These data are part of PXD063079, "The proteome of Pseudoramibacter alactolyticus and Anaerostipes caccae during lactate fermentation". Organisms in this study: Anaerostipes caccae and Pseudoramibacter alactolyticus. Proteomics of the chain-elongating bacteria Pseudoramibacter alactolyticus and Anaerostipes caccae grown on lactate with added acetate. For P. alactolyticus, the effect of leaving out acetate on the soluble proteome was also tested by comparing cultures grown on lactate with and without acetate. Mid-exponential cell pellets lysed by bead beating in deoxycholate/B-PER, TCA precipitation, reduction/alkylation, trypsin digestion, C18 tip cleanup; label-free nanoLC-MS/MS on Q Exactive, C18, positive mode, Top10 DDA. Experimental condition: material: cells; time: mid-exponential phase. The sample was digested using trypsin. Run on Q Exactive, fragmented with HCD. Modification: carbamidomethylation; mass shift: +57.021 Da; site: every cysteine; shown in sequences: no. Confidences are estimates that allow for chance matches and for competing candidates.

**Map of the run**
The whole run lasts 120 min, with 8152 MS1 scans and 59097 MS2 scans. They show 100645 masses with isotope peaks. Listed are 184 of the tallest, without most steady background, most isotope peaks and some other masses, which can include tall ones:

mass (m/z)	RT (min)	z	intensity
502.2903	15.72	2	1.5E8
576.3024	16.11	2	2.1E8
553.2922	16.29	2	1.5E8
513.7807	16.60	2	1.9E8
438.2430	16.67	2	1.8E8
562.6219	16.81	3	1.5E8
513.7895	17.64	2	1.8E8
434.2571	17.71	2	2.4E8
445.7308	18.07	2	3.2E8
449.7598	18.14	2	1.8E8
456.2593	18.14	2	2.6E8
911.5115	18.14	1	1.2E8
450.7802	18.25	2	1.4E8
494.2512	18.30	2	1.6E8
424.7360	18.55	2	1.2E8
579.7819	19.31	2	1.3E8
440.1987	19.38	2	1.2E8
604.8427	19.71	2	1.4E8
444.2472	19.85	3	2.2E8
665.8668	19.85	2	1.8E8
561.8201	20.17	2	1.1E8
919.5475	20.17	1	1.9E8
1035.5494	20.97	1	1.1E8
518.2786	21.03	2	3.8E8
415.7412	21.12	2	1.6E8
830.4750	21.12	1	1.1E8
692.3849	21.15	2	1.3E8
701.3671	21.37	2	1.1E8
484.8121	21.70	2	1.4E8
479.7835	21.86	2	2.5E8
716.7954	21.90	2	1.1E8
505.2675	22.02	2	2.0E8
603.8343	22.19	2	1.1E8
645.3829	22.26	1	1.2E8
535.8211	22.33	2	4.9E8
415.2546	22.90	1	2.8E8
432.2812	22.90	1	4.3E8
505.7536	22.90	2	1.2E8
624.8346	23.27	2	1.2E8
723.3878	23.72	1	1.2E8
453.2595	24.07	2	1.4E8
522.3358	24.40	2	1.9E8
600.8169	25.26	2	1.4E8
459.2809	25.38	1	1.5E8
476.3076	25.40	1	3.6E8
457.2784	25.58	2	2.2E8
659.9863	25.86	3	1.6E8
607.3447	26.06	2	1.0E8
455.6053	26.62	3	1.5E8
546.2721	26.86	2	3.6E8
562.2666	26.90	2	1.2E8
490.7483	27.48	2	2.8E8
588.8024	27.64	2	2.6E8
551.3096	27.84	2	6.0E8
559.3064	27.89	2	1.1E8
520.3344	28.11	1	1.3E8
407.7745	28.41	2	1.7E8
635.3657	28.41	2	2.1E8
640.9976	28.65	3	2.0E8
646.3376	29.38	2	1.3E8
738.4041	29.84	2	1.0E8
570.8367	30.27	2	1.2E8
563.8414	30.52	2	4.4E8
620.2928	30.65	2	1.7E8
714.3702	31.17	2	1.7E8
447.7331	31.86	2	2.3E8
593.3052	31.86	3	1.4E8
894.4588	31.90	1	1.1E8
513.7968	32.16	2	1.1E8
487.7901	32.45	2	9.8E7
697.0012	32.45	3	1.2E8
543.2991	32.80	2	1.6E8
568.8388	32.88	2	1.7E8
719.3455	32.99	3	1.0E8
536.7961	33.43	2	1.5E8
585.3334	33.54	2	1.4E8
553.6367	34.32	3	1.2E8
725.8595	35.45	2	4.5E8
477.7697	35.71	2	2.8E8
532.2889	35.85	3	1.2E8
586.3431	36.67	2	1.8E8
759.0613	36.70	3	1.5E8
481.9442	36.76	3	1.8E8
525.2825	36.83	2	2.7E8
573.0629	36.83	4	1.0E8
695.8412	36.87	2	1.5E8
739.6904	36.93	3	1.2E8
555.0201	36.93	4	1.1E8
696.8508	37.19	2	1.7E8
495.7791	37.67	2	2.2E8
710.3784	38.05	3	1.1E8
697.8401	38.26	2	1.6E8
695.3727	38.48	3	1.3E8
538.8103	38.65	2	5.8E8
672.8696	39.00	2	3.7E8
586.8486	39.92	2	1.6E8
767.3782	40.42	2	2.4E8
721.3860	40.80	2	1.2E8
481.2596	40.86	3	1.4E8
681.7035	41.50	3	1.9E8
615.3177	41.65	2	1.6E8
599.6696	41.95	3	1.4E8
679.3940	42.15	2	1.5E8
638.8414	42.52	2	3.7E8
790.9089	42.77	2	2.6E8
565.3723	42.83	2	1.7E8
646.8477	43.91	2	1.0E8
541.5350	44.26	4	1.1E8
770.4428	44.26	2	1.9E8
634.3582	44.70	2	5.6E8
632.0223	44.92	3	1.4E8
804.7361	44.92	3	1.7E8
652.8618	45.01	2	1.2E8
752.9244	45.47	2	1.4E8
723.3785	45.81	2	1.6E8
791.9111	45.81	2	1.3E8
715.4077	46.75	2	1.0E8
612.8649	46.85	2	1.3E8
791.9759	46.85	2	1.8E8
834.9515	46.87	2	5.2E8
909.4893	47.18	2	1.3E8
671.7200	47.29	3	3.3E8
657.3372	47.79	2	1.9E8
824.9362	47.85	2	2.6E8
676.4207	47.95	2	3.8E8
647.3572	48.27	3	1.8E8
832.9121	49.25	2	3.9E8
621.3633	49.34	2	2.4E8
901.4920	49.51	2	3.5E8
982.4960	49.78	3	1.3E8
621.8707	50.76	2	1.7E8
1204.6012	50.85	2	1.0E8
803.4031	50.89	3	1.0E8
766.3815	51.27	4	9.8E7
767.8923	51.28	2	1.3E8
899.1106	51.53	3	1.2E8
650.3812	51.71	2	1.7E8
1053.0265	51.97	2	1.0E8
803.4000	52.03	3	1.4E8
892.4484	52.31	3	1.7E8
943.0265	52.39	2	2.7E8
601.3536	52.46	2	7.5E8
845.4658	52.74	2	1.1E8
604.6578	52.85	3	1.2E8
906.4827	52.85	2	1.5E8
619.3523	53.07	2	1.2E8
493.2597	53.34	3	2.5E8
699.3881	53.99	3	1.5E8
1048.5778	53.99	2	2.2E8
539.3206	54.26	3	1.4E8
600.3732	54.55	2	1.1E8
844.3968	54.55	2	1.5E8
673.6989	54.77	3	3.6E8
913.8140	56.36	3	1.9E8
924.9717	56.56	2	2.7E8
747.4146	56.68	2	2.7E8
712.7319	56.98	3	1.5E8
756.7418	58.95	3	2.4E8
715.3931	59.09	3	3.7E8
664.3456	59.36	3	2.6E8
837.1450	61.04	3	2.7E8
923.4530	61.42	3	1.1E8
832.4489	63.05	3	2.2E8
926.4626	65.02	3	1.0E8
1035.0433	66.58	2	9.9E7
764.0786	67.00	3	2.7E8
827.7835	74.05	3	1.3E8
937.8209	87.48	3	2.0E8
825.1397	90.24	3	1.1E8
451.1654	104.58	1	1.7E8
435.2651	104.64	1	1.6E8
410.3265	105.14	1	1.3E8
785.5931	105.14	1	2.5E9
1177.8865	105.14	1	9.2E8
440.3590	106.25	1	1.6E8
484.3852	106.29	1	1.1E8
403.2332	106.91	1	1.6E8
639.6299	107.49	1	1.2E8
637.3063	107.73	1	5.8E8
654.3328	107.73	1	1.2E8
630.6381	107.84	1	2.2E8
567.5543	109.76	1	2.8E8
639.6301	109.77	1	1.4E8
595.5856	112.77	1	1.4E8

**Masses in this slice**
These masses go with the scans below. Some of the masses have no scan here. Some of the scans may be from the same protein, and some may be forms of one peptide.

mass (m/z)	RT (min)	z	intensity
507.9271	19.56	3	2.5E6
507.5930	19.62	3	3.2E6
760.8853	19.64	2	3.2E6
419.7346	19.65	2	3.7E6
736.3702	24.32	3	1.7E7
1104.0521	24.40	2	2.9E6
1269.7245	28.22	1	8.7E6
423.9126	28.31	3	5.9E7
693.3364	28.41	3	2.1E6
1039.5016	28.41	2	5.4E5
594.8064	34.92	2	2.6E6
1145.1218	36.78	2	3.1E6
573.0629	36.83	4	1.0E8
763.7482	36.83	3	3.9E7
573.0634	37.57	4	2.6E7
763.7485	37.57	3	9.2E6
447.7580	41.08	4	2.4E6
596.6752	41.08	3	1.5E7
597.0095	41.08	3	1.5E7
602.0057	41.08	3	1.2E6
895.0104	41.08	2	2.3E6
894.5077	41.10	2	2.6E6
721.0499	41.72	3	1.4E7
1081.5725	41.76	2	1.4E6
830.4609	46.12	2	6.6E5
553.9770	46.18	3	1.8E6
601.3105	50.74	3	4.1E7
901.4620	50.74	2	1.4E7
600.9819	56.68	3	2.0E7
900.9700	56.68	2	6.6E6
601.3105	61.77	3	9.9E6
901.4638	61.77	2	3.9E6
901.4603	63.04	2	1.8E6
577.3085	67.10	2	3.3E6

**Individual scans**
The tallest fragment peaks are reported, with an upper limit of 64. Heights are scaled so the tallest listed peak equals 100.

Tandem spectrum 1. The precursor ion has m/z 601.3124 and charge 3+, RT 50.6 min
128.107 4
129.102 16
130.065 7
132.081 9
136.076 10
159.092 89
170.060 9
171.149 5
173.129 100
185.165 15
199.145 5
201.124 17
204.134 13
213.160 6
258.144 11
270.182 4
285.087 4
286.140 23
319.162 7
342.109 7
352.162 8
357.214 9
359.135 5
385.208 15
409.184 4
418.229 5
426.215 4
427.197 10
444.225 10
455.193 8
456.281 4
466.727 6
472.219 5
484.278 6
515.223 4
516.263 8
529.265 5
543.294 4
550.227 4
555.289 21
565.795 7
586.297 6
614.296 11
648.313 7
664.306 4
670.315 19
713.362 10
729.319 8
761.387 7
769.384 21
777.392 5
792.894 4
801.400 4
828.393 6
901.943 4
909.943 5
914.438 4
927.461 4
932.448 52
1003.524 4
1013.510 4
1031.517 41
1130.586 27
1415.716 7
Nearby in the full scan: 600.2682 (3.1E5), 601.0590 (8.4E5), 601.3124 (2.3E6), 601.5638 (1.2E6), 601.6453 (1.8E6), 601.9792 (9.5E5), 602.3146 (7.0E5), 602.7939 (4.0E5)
Assignment: SLWN(+0.98)GIVVYVDHVDGK
Assignment confidence: 95%
Not ruled out: n/a
Protein: Electron transfer flavoprotein FAD-binding domain protein (etfA, B0MCR0, Anaerostipes caccae)
Explained peaks: 129.102 y1-H2O; 136.076 Imm-Y; 159.092 Imm-W; 171.149 internal VV-CO; 173.129 a2; 185.165 internal IV-CO; 199.145 internal VV; 201.124 b2; 204.134 y2; 213.160 internal IV; 270.182 internal GIV; 286.140 internal N(+0.98)GI; 319.162 y3; 352.162 internal VDH; 359.135 internal WN(+0.98)G; 385.208 internal N(+0.98)GIV; 409.184 internal HVDG; 418.229 y4; 466.727 y8^2+; 472.219 internal LWN(+0.98)G; 515.223 internal YVDH; 516.263 y9^2+; 555.289 y5; 565.795 y10^2+; 670.315 y6; 769.384 y7; 792.894 y14-NH3^2+; 801.400 y14^2+; 914.438 y8-H2O; 932.448 y8; 1013.510 y9-H2O; 1031.517 y9; 1130.586 y10; 1415.716 y13

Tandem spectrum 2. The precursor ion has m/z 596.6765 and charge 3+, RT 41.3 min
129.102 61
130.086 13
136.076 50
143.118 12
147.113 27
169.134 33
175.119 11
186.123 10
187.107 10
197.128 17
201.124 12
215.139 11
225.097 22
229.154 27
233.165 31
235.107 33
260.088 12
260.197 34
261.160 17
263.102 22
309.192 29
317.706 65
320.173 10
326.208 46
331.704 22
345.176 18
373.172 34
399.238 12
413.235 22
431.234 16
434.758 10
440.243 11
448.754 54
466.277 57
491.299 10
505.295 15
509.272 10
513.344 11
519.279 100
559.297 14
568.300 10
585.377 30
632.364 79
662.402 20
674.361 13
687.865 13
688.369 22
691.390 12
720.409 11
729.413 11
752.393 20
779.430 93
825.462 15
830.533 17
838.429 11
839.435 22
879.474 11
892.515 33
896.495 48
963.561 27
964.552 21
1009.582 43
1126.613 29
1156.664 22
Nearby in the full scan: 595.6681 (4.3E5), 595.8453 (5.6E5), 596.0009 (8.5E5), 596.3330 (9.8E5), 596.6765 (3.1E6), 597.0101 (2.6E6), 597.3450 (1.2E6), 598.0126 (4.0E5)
Assignment: KISHPVYALFIGSDIK
Assignment confidence: 99%
Not ruled out: n/a
Protein: Electron transfer flavoprotein FAD-binding domain protein (etfA, B0MCR0, Anaerostipes caccae)
Explained peaks: 129.102 y1-H2O; 130.086 y1-NH3; 136.076 Imm-Y; 147.113 y1; 169.134 internal PV-CO; 197.128 internal PV; 201.124 internal IS; 225.097 internal SH; 233.165 internal LF-CO; 235.107 internal YA; 260.088 internal GSD; 260.197 y2; 261.160 internal LF; 331.704 b6^2+; 373.172 internal IGSD; 413.235 b7^2+; 440.243 b8-NH3^2+; 448.754 b8^2+; 466.277 b4; 505.295 b9^2+; 519.279 y5; 632.364 y6; 662.402 b6; 779.430 y7; 825.462 b7; 879.474 b8-NH3; 892.515 y8; 896.495 b8; 1009.582 b9; 1126.613 y10

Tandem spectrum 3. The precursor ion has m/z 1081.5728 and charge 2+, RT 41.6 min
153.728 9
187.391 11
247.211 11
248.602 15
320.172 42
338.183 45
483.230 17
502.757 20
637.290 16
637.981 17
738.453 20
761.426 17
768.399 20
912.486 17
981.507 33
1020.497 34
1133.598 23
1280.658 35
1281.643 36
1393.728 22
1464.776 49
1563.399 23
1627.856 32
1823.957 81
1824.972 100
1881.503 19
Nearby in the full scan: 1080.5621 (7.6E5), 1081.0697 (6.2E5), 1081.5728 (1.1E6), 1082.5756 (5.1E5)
Assignment: ISHPVYALFIGSDIKEESR via the M+1 peak
Assignment confidence: 90%
Not ruled out: n/a
Protein: Electron transfer flavoprotein FAD-binding domain protein (etfA, B0MCR0, Anaerostipes caccae)
Explained peaks: 320.172 b3-H2O; 338.183 b3; 761.426 y6; 768.399 b7; 912.486 y16^2+; 1020.497 y9; 1133.598 y10; 1280.658 y11; 1393.728 y12; 1464.776 y13; 1627.856 y14; 1823.957 y16; 1824.972 y16 isotope

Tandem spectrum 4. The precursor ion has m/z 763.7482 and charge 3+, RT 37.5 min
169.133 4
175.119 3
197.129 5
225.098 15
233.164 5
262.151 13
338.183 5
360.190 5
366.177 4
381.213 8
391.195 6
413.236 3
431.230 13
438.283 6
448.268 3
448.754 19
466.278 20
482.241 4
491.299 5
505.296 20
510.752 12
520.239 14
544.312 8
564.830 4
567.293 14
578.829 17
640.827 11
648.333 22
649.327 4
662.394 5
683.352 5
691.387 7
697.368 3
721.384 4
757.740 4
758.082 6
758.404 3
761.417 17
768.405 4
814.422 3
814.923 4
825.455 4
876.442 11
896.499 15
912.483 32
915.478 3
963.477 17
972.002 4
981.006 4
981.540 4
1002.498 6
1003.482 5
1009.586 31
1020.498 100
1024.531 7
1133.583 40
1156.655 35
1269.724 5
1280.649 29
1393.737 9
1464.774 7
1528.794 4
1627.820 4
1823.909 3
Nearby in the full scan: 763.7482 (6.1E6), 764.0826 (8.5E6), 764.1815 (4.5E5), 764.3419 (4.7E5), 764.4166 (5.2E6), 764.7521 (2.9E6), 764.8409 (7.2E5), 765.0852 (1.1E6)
Against scan 2, this peptide measures about 501.22 Da heavier. Shared peaks include scan 2's b4, b6, b7, b7^2+, b8, b8^2+, b9 and b9^2+. Shifted by that mass: scan 2's y1 to 648.333 (y5 here), y2 to 761.417 (y6 here), y5 to 1020.498 (y9 here), y6 to 1133.583 (y10 here), y7 to 1280.649 (y11 here).
Assignment: KISHPVYALFIGSDIKEESR
Assignment confidence: 99%
Not ruled out: n/a
Protein: Electron transfer flavoprotein FAD-binding domain protein (etfA, B0MCR0, Anaerostipes caccae)
Explained peaks: 169.133 internal PV-CO; 175.119 y1; 197.129 internal PV; 225.098 internal SH; 262.151 y2; 338.183 internal ISH; 360.190 internal PVY; 381.213 y6^2+; 391.195 y3; 413.236 b7^2+; 431.230 internal PVYA; 438.283 a4; 448.268 b4-H2O; 448.754 b8^2+; 466.278 b4; 482.241 y8^2+; 505.296 b9^2+; 510.752 y9^2+; 520.239 y4; 544.312 internal PVYAL; 567.293 y10^2+; 578.829 b10^2+; 640.827 y11^2+; 648.333 y5; 662.394 b6; 683.352 y18^3+; 691.387 internal PVYALF; 697.368 y12^2+; 757.740 parent-H2O^3+; 761.417 y6; 814.422 y14^2+; 814.923 y14^2+ isotope; 825.455 b7; 876.442 y7; 896.499 b8; 912.483 y16^2+; 963.477 y8; 972.002 y17-H2O^2+; 981.006 y17^2+; 1009.586 b9; 1020.498 y9; 1024.531 y18^2+; 1133.583 y10; 1156.655 b10; 1269.724 b11; 1280.649 y11; 1393.737 y12; 1464.774 y13; 1627.820 y14

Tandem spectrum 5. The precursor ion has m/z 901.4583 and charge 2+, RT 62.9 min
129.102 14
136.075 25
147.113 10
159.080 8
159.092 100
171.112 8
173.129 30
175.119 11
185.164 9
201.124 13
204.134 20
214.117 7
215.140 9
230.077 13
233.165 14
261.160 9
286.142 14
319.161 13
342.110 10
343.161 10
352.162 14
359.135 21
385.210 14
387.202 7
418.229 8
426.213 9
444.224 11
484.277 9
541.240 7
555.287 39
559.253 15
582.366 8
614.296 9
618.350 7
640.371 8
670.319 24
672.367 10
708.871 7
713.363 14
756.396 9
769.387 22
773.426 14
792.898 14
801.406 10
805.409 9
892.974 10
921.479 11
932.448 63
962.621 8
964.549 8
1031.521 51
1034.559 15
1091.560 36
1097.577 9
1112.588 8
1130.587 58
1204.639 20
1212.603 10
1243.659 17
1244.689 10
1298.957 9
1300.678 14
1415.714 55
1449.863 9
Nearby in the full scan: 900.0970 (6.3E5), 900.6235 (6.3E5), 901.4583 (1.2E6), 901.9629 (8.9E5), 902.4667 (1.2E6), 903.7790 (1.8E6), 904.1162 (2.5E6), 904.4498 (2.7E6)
Same neutral mass as scan 1, at another charge, but 12 min later. Shared peaks include that scan's y5, y6, y7, y8, y9, y10, y13 and y14^2+.
Assignment: SLWN(+0.98)GIVVYVDHVDGK
Assignment confidence: 99%
Not ruled out: n/a
Protein: Electron transfer flavoprotein FAD-binding domain protein (etfA, B0MCR0, Anaerostipes caccae)
Explained peaks: 129.102 y1-H2O; 136.075 Imm-Y; 147.113 y1; 159.092 Imm-W; 171.112 internal GI; 173.129 a2; 201.124 b2; 204.134 y2; 286.142 internal N(+0.98)GI; 319.161 y3; 352.162 internal VDH; 359.135 internal WN(+0.98)G; 385.210 internal N(+0.98)GIV; 387.202 b3; 418.229 y4; 541.240 b5-H2O; 555.287 y5; 559.253 b5; 670.319 y6; 769.387 y7; 792.898 y14-NH3^2+; 801.406 y14^2+; 932.448 y8; 1031.521 y9; 1112.588 y10-H2O; 1130.587 y10; 1243.659 y11; 1300.678 y12; 1415.714 y13

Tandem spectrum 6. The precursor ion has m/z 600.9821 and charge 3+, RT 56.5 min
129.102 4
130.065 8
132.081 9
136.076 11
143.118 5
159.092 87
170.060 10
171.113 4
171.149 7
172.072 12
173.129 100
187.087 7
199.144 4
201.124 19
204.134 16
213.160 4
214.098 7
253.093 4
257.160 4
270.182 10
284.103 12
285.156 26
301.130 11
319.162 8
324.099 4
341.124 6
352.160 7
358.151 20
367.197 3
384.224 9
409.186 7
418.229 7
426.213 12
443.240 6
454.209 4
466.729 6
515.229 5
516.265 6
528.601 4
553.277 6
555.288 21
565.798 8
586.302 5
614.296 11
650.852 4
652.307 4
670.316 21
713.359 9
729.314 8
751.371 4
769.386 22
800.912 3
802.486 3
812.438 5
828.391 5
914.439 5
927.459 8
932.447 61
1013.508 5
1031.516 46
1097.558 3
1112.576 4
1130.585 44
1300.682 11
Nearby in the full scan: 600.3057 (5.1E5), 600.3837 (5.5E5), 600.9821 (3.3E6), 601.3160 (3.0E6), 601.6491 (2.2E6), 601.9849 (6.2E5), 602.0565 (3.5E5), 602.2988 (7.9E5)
Against scan 5, this peptide measures about 0.98 Da lighter. Shared peaks include that scan's y4, y5, y6, y7, y8, y9, y10 and y12. Shifted by that mass, divided by the ion's charge: scan 5's y14^2+ to 800.912.
Assignment: SLWNGIVVYVDHVDGK
Assignment confidence: 99%
Not ruled out: n/a
Protein: Electron transfer flavoprotein FAD-binding domain protein (etfA, B0MCR0, Anaerostipes caccae)
Explained peaks: 129.102 y1-H2O; 136.076 Imm-Y; 143.118 internal GI-CO; 159.092 Imm-W; 171.113 internal GI; 171.149 internal VV-CO; 172.072 internal NG; 173.129 a2; 199.144 internal VV; 201.124 b2; 204.134 y2; 213.160 internal IV; 253.093 internal DH; 270.182 internal GIV; 285.156 internal NGI; 301.130 internal WN; 319.162 y3; 352.160 internal VDH; 358.151 internal WNG; 384.224 internal NGIV; 409.186 internal HVDG; 418.229 y4; 466.729 y8^2+; 515.229 internal YVDH; 516.265 y9^2+; 555.288 y5; 565.798 y10^2+; 650.852 y12^2+; 652.307 y6-H2O; 670.316 y6; 751.371 y7-H2O; 769.386 y7; 800.912 y14^2+; 914.439 y8-H2O; 932.447 y8; 1013.508 y9-H2O; 1031.516 y9; 1112.576 y10-H2O; 1130.585 y10; 1300.682 y12

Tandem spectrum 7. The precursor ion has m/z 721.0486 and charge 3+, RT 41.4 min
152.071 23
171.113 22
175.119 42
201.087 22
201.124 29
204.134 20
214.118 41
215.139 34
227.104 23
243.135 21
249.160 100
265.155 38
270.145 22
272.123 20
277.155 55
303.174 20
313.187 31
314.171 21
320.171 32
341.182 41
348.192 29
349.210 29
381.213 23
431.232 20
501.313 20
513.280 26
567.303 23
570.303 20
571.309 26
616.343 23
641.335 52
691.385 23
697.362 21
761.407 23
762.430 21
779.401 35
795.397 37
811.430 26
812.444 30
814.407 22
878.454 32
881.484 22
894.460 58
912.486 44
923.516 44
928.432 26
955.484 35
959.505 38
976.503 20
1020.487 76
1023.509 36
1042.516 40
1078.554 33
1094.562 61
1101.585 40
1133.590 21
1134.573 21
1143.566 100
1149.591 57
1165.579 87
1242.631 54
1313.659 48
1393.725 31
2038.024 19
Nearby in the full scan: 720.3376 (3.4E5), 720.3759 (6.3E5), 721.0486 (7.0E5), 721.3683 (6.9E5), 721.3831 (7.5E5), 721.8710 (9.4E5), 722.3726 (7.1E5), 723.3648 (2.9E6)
Relative to scan 4, this peptide measures about 128.10 Da lighter. Shared peaks include scan 4's y6, y6^2+, y9, y10, y10^2+, y12, y14^2+ and y16^2+. Moved by the same mass: that scan's b7 to 697.362 (b6 here), b9 to 881.484 (b8 here).
Assignment: ISHPVYALFIGSDIKEESR
Assignment confidence: 99%
Not ruled out: n/a
Protein: Electron transfer flavoprotein FAD-binding domain protein (etfA, B0MCR0, Anaerostipes caccae)
Explained peaks: 175.119 y1; 201.124 b2; 320.171 b3-H2O; 381.213 y6^2+; 567.303 y10^2+; 697.362 b6; 761.407 y6; 812.444 b15-H2O^2+; 814.407 y14^2+; 881.484 b8; 912.486 y16^2+; 1020.487 y9; 1133.590 y10; 1393.725 y12

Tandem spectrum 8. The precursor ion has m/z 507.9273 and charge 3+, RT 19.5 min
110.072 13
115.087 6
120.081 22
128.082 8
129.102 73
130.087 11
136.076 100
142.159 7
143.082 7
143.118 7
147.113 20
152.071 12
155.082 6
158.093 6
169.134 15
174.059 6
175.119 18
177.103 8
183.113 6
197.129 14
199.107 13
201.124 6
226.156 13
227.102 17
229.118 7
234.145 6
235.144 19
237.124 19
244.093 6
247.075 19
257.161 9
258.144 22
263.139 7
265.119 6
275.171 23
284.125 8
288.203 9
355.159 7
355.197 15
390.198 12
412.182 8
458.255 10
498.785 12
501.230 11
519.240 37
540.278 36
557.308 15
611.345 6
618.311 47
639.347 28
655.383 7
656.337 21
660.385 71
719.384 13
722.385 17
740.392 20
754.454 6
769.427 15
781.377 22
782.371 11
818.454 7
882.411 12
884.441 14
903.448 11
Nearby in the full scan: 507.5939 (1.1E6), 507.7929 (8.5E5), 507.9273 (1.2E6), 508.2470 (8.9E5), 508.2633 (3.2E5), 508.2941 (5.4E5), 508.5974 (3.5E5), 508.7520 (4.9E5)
Assignment: KGPEGAVTYVEDQK via the M+1 peak
Assignment confidence: 99%
Not ruled out: n/a
Protein: Electron transfer flavoprotein FAD-binding domain protein (etfA, B0MCR0, Anaerostipes caccae)
Explained peaks: 129.102 y1-H2O; 130.087 y1-NH3; 136.076 Imm-Y; 147.113 y1; 155.082 internal GP; 183.113 internal VT-H2O; 199.107 internal PE-CO; 201.124 internal VT; 227.102 internal PE; 229.118 internal VE; 235.144 internal YV-CO; 237.124 internal TY-CO; 244.093 internal DQ; 257.161 y2-H2O; 258.144 y2-NH3; 263.139 internal YV; 265.119 internal TY; 275.171 y2; 284.125 internal GPE; 355.159 internal PEGA; 390.198 y3; 501.230 y4-H2O; 519.240 y4; 540.278 b6; 618.311 y5; 639.347 b7; 722.385 b8-H2O; 740.392 b8; 781.377 y6; 882.411 y7; 903.448 b9

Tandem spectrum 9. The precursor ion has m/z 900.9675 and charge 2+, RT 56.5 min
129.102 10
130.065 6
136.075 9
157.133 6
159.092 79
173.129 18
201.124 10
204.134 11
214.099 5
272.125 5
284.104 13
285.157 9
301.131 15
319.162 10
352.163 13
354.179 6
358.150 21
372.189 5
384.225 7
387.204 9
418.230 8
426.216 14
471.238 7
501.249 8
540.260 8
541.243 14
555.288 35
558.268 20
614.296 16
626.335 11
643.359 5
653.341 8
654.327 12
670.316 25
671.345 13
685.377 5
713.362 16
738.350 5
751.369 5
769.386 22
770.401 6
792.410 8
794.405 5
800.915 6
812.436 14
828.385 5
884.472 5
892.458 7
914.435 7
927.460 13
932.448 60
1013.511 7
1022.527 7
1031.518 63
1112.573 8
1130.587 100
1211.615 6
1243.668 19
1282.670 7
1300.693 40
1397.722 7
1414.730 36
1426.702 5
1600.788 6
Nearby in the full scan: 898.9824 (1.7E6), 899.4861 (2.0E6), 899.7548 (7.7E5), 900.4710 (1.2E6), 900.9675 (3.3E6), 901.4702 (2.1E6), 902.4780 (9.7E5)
Same neutral mass as scan 6, at another charge and at about the same time. The peaks in common include that scan's y5, y6, y7, y8, y9, y10, y12 and y14^2+.
Assignment: SLWNGIVVYVDHVDGK
Assignment confidence: 99%
Not ruled out: n/a
Protein: Electron transfer flavoprotein FAD-binding domain protein (etfA, B0MCR0, Anaerostipes caccae)
Explained peaks: 129.102 y1-H2O; 136.075 Imm-Y; 159.092 Imm-W; 173.129 a2; 201.124 b2; 204.134 y2; 272.125 internal VDG; 285.157 internal NGI; 301.131 internal WN; 319.162 y3; 352.163 internal VDH; 358.150 internal WNG; 384.225 internal NGIV; 387.204 b3; 418.230 y4; 471.238 internal LWNG; 501.249 b4; 540.260 b5-H2O; 541.243 b5-NH3; 555.288 y5; 558.268 b5; 653.341 b6-H2O; 654.327 b6-NH3; 670.316 y6; 751.369 y7-H2O; 769.386 y7; 800.915 y14^2+; 892.458 parent-NH3^2+; 914.435 y8-H2O; 932.448 y8; 1013.511 y9-H2O; 1031.518 y9; 1112.573 y10-H2O; 1130.587 y10; 1243.668 y11; 1282.670 y12-H2O; 1300.693 y12; 1414.730 y13

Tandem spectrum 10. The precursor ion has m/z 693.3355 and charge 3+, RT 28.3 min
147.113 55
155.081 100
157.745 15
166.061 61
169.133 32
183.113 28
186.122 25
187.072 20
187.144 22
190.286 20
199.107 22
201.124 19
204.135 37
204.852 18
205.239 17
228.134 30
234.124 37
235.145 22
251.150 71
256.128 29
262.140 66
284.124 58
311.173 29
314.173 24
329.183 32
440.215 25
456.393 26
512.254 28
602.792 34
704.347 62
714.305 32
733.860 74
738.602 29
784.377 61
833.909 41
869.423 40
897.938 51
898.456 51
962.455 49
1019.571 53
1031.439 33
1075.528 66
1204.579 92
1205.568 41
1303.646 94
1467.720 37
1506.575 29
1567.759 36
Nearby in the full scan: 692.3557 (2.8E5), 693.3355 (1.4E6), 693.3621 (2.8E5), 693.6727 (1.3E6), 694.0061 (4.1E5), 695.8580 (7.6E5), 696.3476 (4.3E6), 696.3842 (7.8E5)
Assignment: GPEGAVTYVEDQKAEEIDK
Assignment confidence: 99%
Not ruled out: n/a
Protein: Electron transfer flavoprotein FAD-binding domain protein (etfA, B0MCR0, Anaerostipes caccae)
Explained peaks: 147.113 y1; 155.081 b2; 183.113 internal VT-H2O; 187.072 internal EG; 201.124 internal VT; 228.134 internal GAV; 256.128 a3; 262.140 y2; 284.124 b3; 311.173 internal KAE-H2O; 329.183 internal KAE; 602.792 y10^2+; 704.347 y6; 733.860 y12^2+; 784.377 y13^2+; 833.909 y14^2+; 869.423 y15^2+; 897.938 y16^2+; 962.455 y17^2+; 1075.528 y9; 1204.579 y10; 1303.646 y11; 1567.759 y13

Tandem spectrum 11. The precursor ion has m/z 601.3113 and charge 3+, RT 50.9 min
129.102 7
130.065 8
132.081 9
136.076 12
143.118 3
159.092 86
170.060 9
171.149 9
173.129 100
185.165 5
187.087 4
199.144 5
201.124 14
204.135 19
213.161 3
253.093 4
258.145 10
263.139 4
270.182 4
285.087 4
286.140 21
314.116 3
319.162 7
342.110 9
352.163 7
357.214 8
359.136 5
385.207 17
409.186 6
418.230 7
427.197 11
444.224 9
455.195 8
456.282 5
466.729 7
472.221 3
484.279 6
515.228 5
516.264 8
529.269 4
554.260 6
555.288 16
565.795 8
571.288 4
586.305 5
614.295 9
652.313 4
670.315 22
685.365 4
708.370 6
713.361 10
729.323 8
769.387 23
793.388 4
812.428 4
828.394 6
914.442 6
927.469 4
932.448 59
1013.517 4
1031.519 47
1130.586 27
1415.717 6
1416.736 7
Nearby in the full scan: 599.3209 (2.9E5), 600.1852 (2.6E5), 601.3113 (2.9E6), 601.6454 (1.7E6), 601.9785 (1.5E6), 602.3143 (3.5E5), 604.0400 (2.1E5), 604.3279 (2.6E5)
The same precursor as scan 1 and at about the same time. Shared peaks include scan 1's y7, y8, y8^2+, y9, y9^2+, y10, y10^2+ and y13.
Assignment: SLWN(+0.98)GIVVYVDHVDGK
Assignment confidence: 95%
Not ruled out: n/a
Protein: Electron transfer flavoprotein FAD-binding domain protein (etfA, B0MCR0, Anaerostipes caccae)
Explained peaks: 129.102 y1-H2O; 136.076 Imm-Y; 159.092 Imm-W; 171.149 internal VV-CO; 173.129 a2; 185.165 internal IV-CO; 199.144 internal VV; 201.124 b2; 204.135 y2; 213.161 internal IV; 253.093 internal DH; 263.139 internal VY; 270.182 internal GIV; 286.140 internal N(+0.98)GI; 319.162 y3; 352.163 internal VDH; 359.136 internal WN(+0.98)G; 385.207 internal N(+0.98)GIV; 409.186 internal HVDG; 418.230 y4; 466.729 y8^2+; 472.221 internal LWN(+0.98)G; 515.228 internal YVDH; 516.264 y9^2+; 555.288 y5; 565.795 y10^2+; 652.313 y6-H2O; 670.315 y6; 708.370 y13^2+; 769.387 y7; 914.442 y8-H2O; 932.448 y8; 1013.517 y9-H2O; 1031.519 y9; 1130.586 y10; 1415.717 y13

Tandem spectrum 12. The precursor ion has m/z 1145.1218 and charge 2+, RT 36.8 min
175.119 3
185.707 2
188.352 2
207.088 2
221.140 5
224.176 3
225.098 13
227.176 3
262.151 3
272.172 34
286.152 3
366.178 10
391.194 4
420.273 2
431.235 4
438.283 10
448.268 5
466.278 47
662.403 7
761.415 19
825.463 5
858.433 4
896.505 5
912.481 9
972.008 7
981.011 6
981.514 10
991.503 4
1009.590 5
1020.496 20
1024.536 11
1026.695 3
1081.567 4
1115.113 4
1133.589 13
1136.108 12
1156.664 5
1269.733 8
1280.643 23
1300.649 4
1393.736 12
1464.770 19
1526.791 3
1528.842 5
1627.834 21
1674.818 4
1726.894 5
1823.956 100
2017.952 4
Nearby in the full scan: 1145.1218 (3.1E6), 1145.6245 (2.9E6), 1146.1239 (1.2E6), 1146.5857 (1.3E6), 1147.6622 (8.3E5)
The same neutral mass as scan 4, at another charge. Shared peaks include scan 4's y10, y11, y12, y13, y14, y16^2+, y17^2+ and y18^2+.
Assignment: KISHPVYALFIGSDIKEESR
Assignment confidence: 99%
Not ruled out: n/a
Protein: Electron transfer flavoprotein FAD-binding domain protein (etfA, B0MCR0, Anaerostipes caccae)
Explained peaks: 175.119 y1; 207.088 internal SH-H2O; 224.176 b2-H2O; 225.098 internal SH; 262.151 y2; 391.194 y3; 438.283 a4; 448.268 b4-H2O; 466.278 b4; 662.403 b6; 761.415 y6; 825.463 b7; 858.433 y7-H2O; 896.505 b8; 912.481 y16^2+; 972.008 y17-H2O^2+; 981.011 y17^2+; 981.514 y17^2+ isotope; 1009.590 b9; 1020.496 y9; 1024.536 y18^2+; 1133.589 y10; 1136.108 parent-H2O^2+; 1156.664 b10; 1269.733 b11; 1280.643 y11; 1393.736 y12; 1464.770 y13; 1627.834 y14; 1726.894 y15; 1823.956 y16

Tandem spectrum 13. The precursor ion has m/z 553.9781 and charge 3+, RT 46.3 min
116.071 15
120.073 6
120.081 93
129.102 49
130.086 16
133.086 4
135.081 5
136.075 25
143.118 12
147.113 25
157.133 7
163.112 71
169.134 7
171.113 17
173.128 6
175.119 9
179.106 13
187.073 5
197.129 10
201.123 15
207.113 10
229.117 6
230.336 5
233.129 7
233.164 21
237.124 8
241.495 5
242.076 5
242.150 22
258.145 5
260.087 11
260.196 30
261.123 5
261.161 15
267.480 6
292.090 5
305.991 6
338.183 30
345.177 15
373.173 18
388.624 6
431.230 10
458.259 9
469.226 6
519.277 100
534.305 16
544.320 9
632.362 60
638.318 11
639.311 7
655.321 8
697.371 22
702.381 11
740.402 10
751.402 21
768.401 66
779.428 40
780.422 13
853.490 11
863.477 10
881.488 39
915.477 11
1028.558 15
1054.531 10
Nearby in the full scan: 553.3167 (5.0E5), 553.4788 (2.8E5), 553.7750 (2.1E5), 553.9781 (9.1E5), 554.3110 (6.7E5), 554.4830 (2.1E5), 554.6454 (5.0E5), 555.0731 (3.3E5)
Against scan 2, the neutral mass is about 128.10 Da lighter. The peaks in common include scan 2's y1, y2, y5, y6 and y7. Shifted by that mass: that scan's b4 to 338.183 (b3 here), b6 to 534.305 (b5 here), b7 to 697.371 (b6 here), b8 to 768.401 (b7 here), b9 to 881.488 (b8 here).
Assignment: ISHPVYALFIGSDIK
Assignment confidence: 99%
Not ruled out: n/a
Protein: Electron transfer flavoprotein FAD-binding domain protein (etfA, B0MCR0, Anaerostipes caccae)
Explained peaks: 120.081 Imm-F; 129.102 y1-H2O; 130.086 y1-NH3; 136.075 Imm-Y; 143.118 internal IG-CO; 147.113 y1; 169.134 internal PV-CO; 171.113 internal IG; 173.128 a2; 197.129 internal PV; 201.123 b2; 229.117 internal DI; 233.164 internal LF-CO; 242.076 internal GSD-H2O; 258.145 internal IGS; 260.087 internal GSD; 260.196 y2; 261.161 internal LF; 338.183 b3; 373.173 internal IGSD; 431.230 internal PVYA; 519.277 y5; 534.305 b5; 632.362 y6; 697.371 b6; 768.401 b7; 779.428 y7; 853.490 a8; 863.477 b8-H2O; 881.488 b8; 1028.558 b9

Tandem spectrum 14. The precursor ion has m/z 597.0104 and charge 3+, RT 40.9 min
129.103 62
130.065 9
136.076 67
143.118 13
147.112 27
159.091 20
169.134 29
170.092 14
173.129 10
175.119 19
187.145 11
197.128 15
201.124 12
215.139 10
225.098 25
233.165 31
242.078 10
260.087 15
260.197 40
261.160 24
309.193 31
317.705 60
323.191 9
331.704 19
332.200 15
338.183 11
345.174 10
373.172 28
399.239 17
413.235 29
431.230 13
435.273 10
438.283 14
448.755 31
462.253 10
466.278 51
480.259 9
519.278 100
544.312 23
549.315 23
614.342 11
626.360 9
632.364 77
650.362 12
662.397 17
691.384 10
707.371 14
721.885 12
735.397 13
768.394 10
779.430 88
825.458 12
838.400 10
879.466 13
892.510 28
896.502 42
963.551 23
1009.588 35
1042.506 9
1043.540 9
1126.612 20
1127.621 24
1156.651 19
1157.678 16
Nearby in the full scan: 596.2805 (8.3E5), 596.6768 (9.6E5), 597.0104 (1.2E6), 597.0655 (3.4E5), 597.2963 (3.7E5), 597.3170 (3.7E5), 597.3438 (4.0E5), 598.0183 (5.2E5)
Assignment: KISHPVYALFIGSDIK via the M+1 peak
Assignment confidence: 99%
Not ruled out: n/a
Protein: Electron transfer flavoprotein FAD-binding domain protein (etfA, B0MCR0, Anaerostipes caccae)
Explained peaks: 129.103 y1-H2O; 136.076 Imm-Y; 147.112 y1; 169.134 internal PV-CO; 173.129 internal IS-CO; 197.128 internal PV; 201.124 internal IS; 225.098 internal SH; 233.165 internal LF-CO; 242.078 internal GSD-H2O; 260.087 internal GSD; 260.197 y2; 261.160 internal LF; 323.191 b6-NH3^2+; 331.704 b6^2+; 338.183 internal ISH; 373.172 internal IGSD; 413.235 b7^2+; 431.230 internal PVYA; 438.283 a4; 448.755 b8^2+; 462.253 y4; 466.278 b4; 519.278 y5; 544.312 internal PVYAL; 614.342 y6-H2O; 626.360 b11-H2O^2+; 632.364 y6; 662.397 b6; 691.384 internal PVYALF; 721.885 y13-NH3^2+; 779.430 y7; 825.458 b7; 879.466 b8-NH3; 892.510 y8; 896.502 b8; 963.551 y9; 1009.588 b9; 1126.612 y10; 1127.621 y10 isotope; 1156.651 b10

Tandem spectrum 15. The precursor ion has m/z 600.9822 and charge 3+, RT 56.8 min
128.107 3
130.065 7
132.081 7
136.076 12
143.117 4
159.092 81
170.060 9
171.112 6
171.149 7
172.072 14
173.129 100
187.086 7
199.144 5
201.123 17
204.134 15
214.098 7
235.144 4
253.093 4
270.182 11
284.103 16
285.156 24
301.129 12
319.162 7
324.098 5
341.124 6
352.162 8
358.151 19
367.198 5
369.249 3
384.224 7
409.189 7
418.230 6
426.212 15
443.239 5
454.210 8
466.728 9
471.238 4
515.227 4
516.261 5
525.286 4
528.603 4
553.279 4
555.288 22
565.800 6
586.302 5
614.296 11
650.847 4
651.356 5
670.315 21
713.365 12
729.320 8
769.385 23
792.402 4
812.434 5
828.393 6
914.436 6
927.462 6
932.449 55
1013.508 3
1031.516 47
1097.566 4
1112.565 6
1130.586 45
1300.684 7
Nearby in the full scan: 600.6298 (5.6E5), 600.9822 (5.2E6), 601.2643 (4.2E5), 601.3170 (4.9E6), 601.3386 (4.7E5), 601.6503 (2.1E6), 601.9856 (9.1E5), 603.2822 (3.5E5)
The same precursor as scan 6 and at about the same time. Recurring here: that scan's y8, y8^2+, y9, y9^2+, y10, y10^2+, y12 and y12^2+.
Assignment: SLWNGIVVYVDHVDGK
Assignment confidence: 99%
Not ruled out: n/a
Protein: Electron transfer flavoprotein FAD-binding domain protein (etfA, B0MCR0, Anaerostipes caccae)
Explained peaks: 136.076 Imm-Y; 143.117 internal GI-CO; 159.092 Imm-W; 171.112 internal GI; 171.149 internal VV-CO; 172.072 internal NG; 173.129 a2; 199.144 internal VV; 201.123 b2; 204.134 y2; 253.093 internal DH; 270.182 internal GIV; 285.156 internal NGI; 301.129 internal WN; 319.162 y3; 352.162 internal VDH; 358.151 internal WNG; 369.249 internal GIVV; 384.224 internal NGIV; 418.230 y4; 466.728 y8^2+; 471.238 internal LWNG; 515.227 internal YVDH; 516.261 y9^2+; 555.288 y5; 565.800 y10^2+; 650.847 y12^2+; 670.315 y6; 769.385 y7; 792.402 y14-NH3^2+; 914.436 y8-H2O; 932.449 y8; 1013.508 y9-H2O; 1031.516 y9; 1112.565 y10-H2O; 1130.586 y10; 1300.684 y12

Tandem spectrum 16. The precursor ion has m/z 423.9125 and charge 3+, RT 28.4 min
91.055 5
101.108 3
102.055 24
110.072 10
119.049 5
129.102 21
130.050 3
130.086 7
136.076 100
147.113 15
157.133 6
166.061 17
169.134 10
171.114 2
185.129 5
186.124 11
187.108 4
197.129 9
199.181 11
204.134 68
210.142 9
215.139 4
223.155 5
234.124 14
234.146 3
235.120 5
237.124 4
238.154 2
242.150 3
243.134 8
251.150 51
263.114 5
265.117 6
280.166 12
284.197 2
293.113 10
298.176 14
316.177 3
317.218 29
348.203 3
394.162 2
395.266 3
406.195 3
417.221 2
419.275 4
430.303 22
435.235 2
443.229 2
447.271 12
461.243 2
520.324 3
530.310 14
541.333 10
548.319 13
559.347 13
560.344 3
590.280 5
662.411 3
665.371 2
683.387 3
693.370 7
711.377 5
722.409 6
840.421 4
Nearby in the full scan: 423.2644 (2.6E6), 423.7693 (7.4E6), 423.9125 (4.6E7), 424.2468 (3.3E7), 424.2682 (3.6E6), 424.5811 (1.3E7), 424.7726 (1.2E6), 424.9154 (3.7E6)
Assignment: IHPVTYELIGK
Assignment confidence: 99%
Not ruled out: n/a
Protein: Electron transfer flavoprotein FAD-binding domain protein (etfA, B0MCR0, Anaerostipes caccae)
Explained peaks: 101.108 Imm-K; 102.055 Imm-E; 110.072 Imm-H; 129.102 y1-H2O; 130.086 y1-NH3; 136.076 Imm-Y; 147.113 y1; 169.134 internal PV-CO; 171.114 internal IG; 186.124 y2-H2O; 187.108 y2-NH3; 197.129 internal PV; 204.134 y2; 215.139 internal EL-CO; 223.155 a2; 235.120 internal HP; 237.124 internal TY-CO; 243.134 internal EL; 251.150 b2; 265.117 internal TY; 280.166 internal PVT-H2O; 284.197 internal LIG; 293.113 internal YE; 298.176 internal PVT; 317.218 y3; 348.203 b3; 394.162 internal TYE; 406.195 internal YEL; 419.275 a4; 430.303 y4; 435.235 internal HPVT; 447.271 b4; 461.243 internal PVTY; 520.324 a5; 530.310 b5-H2O; 541.333 y5-H2O; 548.319 b5; 559.347 y5; 590.280 internal PVTYE; 683.387 a6; 693.370 b6-H2O; 711.377 b6; 722.409 y6; 840.421 b7

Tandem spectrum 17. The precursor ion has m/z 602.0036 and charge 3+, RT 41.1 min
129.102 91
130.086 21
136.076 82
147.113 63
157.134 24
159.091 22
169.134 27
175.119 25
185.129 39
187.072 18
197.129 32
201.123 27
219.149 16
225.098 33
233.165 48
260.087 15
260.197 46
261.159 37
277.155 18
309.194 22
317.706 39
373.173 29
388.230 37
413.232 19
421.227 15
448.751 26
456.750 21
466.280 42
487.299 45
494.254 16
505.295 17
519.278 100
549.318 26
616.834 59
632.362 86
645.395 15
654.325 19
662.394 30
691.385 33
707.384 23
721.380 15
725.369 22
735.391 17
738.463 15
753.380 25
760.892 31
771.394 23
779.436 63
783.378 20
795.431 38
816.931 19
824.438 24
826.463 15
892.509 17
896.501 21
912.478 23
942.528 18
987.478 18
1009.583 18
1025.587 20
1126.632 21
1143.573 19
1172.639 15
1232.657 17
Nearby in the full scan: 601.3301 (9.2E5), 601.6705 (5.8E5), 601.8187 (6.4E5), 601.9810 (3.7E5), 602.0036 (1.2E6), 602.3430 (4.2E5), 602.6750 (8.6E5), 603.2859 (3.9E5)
Assignment: KISHP(+15.99)VYALFIGSDIK
Assignment confidence: 45%
Not ruled out: something unlisted (confidence 55%)
Protein: Electron transfer flavoprotein FAD-binding domain protein (etfA, B0MCR0, Anaerostipes caccae), if the peptide is right
Explained peaks: 129.102 y1-H2O; 130.086 y1-NH3; 136.076 Imm-Y; 147.113 y1; 260.087 internal GSD; 260.197 y2; 373.173 internal IGSD; 421.227 b7^2+; 456.750 b8^2+; 466.280 b4; 519.278 y5; 632.362 y6; 779.436 y7; 824.438 b7-NH3; 892.509 y8; 912.478 b8; 1025.587 b9; 1126.632 y10; 1172.639 b10

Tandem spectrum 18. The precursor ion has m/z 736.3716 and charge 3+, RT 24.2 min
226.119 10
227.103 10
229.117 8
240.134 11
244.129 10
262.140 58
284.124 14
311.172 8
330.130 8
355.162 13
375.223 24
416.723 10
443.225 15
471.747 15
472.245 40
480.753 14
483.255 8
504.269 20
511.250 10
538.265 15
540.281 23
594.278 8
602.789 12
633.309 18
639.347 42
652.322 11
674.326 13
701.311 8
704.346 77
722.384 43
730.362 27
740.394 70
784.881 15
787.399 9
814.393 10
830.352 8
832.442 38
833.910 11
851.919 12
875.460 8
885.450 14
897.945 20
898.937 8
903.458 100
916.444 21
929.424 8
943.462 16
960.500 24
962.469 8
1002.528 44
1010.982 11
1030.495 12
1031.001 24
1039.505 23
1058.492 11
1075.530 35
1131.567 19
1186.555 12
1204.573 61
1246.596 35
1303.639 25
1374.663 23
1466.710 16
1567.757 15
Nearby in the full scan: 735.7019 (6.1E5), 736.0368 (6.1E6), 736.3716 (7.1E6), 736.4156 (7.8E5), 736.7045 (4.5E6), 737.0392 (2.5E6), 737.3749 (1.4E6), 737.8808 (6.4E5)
Assignment: KGPEGAVTYVEDQKAEEIDK via the M+1 peak
Assignment confidence: 99%
Not ruled out: n/a
Protein: Electron transfer flavoprotein FAD-binding domain protein (etfA, B0MCR0, Anaerostipes caccae)
Explained peaks: 226.119 b5-H2O^2+; 227.103 internal PE; 229.117 internal VE; 244.129 y2-H2O; 262.140 y2; 284.124 internal GPE; 311.172 b7-H2O^2+; 330.130 internal AEE; 355.162 internal PEGA; 375.223 y3; 416.723 y7^2+; 443.225 b9-H2O^2+; 471.747 y8-H2O^2+; 472.245 y8-NH3^2+; 480.753 y8^2+; 504.269 y4; 538.265 y9^2+; 540.281 b6; 594.278 y10-NH3^2+; 602.789 y10^2+; 633.309 y5; 639.347 b7; 652.322 y11^2+; 674.326 y18^3+; 704.346 y6; 722.384 b8-H2O; 730.362 parent-NH3^3+; 740.394 b8; 787.399 b15^2+; 832.442 y7; 833.910 y14^2+; 851.919 b16^2+; 875.460 a9; 885.450 b9-H2O; 897.945 y16^2+; 903.458 b9; 916.444 b17^2+; 943.462 y8-NH3; 960.500 y8; 962.469 y17^2+; 1002.528 b10; 1010.982 y18^2+; 1030.495 b19^2+; 1031.001 y19-NH3^2+; 1039.505 y19^2+; 1058.492 y9-NH3; 1075.530 y9; 1131.567 b11; 1186.555 y10-H2O; 1204.573 y10; 1246.596 b12; 1303.639 y11; 1374.663 b13; 1466.710 y12; 1567.757 y13

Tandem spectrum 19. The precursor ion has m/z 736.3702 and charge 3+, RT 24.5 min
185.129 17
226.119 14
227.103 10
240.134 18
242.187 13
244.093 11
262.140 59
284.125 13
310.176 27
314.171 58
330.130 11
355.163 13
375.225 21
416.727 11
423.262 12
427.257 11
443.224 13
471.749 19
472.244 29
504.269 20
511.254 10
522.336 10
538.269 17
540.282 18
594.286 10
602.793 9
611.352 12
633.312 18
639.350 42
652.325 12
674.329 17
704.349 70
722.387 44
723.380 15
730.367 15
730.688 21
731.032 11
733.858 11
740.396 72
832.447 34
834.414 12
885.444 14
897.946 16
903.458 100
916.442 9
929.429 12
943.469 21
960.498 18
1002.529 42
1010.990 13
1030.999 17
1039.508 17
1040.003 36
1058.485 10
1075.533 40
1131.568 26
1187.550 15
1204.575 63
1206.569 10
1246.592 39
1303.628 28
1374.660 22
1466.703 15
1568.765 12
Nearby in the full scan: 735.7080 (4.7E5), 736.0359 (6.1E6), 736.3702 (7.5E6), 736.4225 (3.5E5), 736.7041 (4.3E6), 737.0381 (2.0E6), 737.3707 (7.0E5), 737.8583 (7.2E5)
Assignment: KGPEGAVTYVEDQKAEEIDK via the M+1 peak
Assignment confidence: 99%
Not ruled out: n/a
Protein: Electron transfer flavoprotein FAD-binding domain protein (etfA, B0MCR0, Anaerostipes caccae)
Explained peaks: 226.119 b5-H2O^2+; 227.103 internal PE; 244.093 internal DQ; 262.140 y2; 284.125 internal GPE; 330.130 internal AEE; 355.163 internal PEGA; 375.225 y3; 416.727 y7^2+; 443.224 b9-H2O^2+; 471.749 y8-H2O^2+; 472.244 y8-NH3^2+; 504.269 y4; 538.269 y9^2+; 540.282 b6; 602.793 y10^2+; 611.352 a7; 633.312 y5; 639.350 b7; 652.325 y11^2+; 674.329 y18^3+; 704.349 y6; 722.387 b8-H2O; 723.380 b8-NH3; 730.367 parent-NH3^3+; 733.858 y12^2+; 740.396 b8; 832.447 y7; 885.444 b9-H2O; 897.946 y16^2+; 903.458 b9; 916.442 b17^2+; 943.469 y8-NH3; 960.498 y8; 1002.529 b10; 1010.990 y18^2+; 1030.999 y19-NH3^2+; 1039.508 y19^2+; 1040.003 y19^2+ isotope; 1075.533 y9; 1131.568 b11; 1187.550 y10-NH3; 1204.575 y10; 1246.592 b12; 1303.628 y11; 1374.660 b13; 1466.703 y12

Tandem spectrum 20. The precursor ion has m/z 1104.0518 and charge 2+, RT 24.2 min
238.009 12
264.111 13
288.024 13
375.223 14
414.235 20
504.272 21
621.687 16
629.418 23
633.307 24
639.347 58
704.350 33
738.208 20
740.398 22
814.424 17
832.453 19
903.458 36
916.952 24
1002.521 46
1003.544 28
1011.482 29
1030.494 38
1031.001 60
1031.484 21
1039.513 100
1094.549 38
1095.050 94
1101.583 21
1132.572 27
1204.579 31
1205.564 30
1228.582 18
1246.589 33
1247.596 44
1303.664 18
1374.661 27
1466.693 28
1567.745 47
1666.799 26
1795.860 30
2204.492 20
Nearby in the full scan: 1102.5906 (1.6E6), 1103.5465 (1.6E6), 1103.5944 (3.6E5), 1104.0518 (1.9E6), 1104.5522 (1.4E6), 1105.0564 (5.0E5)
Assignment: KGPEGAVTYVEDQKAEEIDK via the M+1 peak
Assignment confidence: 99%
Not ruled out: n/a
Protein: Electron transfer flavoprotein FAD-binding domain protein (etfA, B0MCR0, Anaerostipes caccae)
Explained peaks: 375.223 y3; 504.272 y4; 633.307 y5; 639.347 b7; 704.350 y6; 740.398 b8; 814.424 y7-H2O; 832.453 y7; 903.458 b9; 1002.521 b10; 1030.494 b19^2+; 1031.001 y19-NH3^2+; 1039.513 y19^2+; 1094.549 parent-H2O^2+; 1095.050 parent-NH3^2+; 1204.579 y10; 1228.582 b12-H2O; 1246.589 b12; 1247.596 b12 isotope; 1303.664 y11; 1374.661 b13; 1466.693 y12; 1567.745 y13; 1666.799 y14

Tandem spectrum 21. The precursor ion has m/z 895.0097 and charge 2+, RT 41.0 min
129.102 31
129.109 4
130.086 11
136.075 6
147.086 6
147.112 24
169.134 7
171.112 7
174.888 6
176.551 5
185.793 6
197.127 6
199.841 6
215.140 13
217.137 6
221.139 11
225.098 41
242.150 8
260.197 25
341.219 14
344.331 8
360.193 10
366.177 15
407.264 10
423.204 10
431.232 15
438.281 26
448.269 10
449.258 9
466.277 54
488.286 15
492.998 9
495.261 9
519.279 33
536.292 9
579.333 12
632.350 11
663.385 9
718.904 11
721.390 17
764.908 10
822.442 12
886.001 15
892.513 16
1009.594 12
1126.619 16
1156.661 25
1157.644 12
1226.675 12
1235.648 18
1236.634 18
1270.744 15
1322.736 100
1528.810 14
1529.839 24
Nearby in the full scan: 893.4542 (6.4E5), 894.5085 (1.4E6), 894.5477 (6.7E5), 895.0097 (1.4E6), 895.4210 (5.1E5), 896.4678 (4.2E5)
Assignment: KISHPVYALFIGSDIK via the M+1 peak
Assignment confidence: 99%
Not ruled out: n/a
Protein: Electron transfer flavoprotein FAD-binding domain protein (etfA, B0MCR0, Anaerostipes caccae)
Explained peaks: 129.102 y1-H2O; 130.086 y1-NH3; 136.075 Imm-Y; 147.112 y1; 169.134 internal PV-CO; 171.112 internal IG; 197.127 internal PV; 225.098 internal SH; 260.197 y2; 360.193 internal PVY; 431.232 internal PVYA; 438.281 a4; 448.269 b4-H2O; 449.258 b4-NH3; 466.277 b4; 495.261 internal YALF; 519.279 y5; 632.350 y6; 721.390 y13-H2O^2+; 764.908 b14^2+; 886.001 parent-NH3^2+; 892.513 y8; 1009.594 b9; 1126.619 y10; 1156.661 b10; 1322.736 y12; 1528.810 b14

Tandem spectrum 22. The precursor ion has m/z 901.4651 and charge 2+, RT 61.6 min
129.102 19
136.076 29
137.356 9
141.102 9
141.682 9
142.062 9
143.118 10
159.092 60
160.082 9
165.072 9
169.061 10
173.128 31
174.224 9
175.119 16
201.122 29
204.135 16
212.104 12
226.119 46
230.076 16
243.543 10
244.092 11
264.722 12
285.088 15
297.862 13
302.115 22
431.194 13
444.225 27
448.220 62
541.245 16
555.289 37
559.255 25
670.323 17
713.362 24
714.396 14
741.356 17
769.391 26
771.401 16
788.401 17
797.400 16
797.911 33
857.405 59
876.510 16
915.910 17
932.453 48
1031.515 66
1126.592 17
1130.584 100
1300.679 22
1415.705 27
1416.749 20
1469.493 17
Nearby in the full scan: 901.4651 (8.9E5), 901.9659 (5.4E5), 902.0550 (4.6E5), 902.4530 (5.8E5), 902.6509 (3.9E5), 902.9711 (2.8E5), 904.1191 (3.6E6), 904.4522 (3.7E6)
Same neutral mass as scan 1, in a different charge state, but 11 min later. The peaks in common include that scan's y2, y5, y6, y7, y8, y9, y10 and y13.
Assignment: SLWN(+0.98)GIVVYVDHVDGK
Assignment confidence: 99%
Not ruled out: n/a
Protein: Electron transfer flavoprotein FAD-binding domain protein (etfA, B0MCR0, Anaerostipes caccae)
Explained peaks: 129.102 y1-H2O; 136.076 Imm-Y; 159.092 Imm-W; 173.128 a2; 201.122 b2; 204.135 y2; 302.115 internal WN(+0.98); 541.245 b5-H2O; 555.289 y5; 559.255 b5; 670.323 y6; 769.391 y7; 771.401 b7; 932.453 y8; 1031.515 y9; 1130.584 y10; 1300.679 y12; 1415.705 y13

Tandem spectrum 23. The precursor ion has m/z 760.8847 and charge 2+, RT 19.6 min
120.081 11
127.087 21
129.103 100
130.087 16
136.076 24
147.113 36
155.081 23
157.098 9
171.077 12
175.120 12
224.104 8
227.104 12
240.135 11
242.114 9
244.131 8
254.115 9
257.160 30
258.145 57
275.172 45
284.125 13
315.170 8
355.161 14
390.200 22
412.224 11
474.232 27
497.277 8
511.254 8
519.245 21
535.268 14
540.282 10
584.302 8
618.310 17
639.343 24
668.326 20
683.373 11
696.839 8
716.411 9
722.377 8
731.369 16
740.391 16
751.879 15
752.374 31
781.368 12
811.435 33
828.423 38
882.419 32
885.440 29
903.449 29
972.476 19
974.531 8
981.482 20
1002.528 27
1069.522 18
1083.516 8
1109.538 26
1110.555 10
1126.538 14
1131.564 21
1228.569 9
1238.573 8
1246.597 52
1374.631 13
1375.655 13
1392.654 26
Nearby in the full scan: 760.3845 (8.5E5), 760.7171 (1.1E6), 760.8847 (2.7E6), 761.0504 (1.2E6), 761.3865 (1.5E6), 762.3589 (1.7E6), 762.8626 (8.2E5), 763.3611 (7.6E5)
Assignment: KGPEGAVTYVEDQK
Assignment confidence: 99%
Not ruled out: n/a
Protein: Electron transfer flavoprotein FAD-binding domain protein (etfA, B0MCR0, Anaerostipes caccae)
Explained peaks: 127.087 internal GP-CO; 129.103 y1-H2O; 130.087 y1-NH3; 136.076 Imm-Y; 147.113 y1; 155.081 internal GP; 227.104 internal PE; 257.160 y2-H2O; 258.145 y2-NH3; 275.172 y2; 284.125 internal GPE; 355.161 internal PEGA; 390.200 y3; 412.224 b4; 519.245 y4; 540.282 b6; 618.310 y5; 639.343 b7; 668.326 y12^2+; 696.839 y13^2+; 722.377 b8-H2O; 740.391 b8; 751.879 parent-H2O^2+; 752.374 parent-NH3^2+; 781.368 y6; 882.419 y7; 885.440 b9-H2O; 903.449 b9; 974.531 a10; 981.482 y8; 1002.528 b10; 1109.538 y10; 1131.564 b11; 1228.569 b12-H2O; 1238.573 y11; 1246.597 b12; 1374.631 b13; 1375.655 y13-NH3; 1392.654 y13

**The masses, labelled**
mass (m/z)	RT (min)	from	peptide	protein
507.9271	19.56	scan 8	KGPEGAVTYVEDQK via the M+1 peak	etfA
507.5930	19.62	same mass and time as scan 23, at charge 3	KGPEGAVTYVEDQK	etfA
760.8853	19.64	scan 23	KGPEGAVTYVEDQK	etfA
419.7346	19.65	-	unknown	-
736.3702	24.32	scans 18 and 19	KGPEGAVTYVEDQKAEEIDK via the M+1 peak	etfA
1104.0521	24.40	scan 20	KGPEGAVTYVEDQKAEEIDK via the M+1 peak	etfA
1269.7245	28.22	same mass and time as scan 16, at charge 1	IHPVTYELIGK	etfA
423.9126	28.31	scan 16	IHPVTYELIGK	etfA
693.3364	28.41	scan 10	GPEGAVTYVEDQKAEEIDK	etfA
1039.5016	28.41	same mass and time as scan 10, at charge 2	GPEGAVTYVEDQKAEEIDK	etfA
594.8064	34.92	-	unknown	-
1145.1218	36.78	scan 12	KISHPVYALFIGSDIKEESR	etfA
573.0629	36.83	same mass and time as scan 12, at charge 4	KISHPVYALFIGSDIKEESR	etfA
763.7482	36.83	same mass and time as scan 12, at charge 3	KISHPVYALFIGSDIKEESR	etfA
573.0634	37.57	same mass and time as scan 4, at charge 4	KISHPVYALFIGSDIKEESR	etfA
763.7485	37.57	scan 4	KISHPVYALFIGSDIKEESR	etfA
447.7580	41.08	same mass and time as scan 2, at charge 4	KISHPVYALFIGSDIK	etfA
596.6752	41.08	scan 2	KISHPVYALFIGSDIK	etfA
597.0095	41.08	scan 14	KISHPVYALFIGSDIK via the M+1 peak	etfA
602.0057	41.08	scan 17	KISHP(+15.99)VYALFIGSDIK (only a guess)	etfA, if the peptide is right
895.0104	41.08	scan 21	KISHPVYALFIGSDIK via the M+1 peak	etfA
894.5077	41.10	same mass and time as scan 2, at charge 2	KISHPVYALFIGSDIK	etfA
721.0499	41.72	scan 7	ISHPVYALFIGSDIKEESR	etfA
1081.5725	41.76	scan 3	ISHPVYALFIGSDIKEESR via the M+1 peak	etfA
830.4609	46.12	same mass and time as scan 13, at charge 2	ISHPVYALFIGSDIK	etfA
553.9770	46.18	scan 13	ISHPVYALFIGSDIK	etfA
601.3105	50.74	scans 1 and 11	SLWN(+0.98)GIVVYVDHVDGK	etfA
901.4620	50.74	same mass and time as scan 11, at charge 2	SLWN(+0.98)GIVVYVDHVDGK	etfA
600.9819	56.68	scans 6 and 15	SLWNGIVVYVDHVDGK	etfA
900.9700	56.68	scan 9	SLWNGIVVYVDHVDGK	etfA
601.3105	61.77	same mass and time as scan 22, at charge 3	SLWN(+0.98)GIVVYVDHVDGK	etfA
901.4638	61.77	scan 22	SLWN(+0.98)GIVVYVDHVDGK	etfA
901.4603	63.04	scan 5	SLWN(+0.98)GIVVYVDHVDGK	etfA
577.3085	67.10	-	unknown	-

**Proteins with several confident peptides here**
- Scans 1, 2, 3, 4, 5, 6, 7, 8, 9, 10, 11, 12, 13, 14, 15, 16, 18, 19, 20, 21, 22 and 23: 9 peptides of Electron transfer flavoprotein FAD-binding domain protein (etfA, B0MCR0, Anaerostipes caccae). These scans cover residues 48-94 and 101-120 of its 397 residues. Scan 17 may belong here too.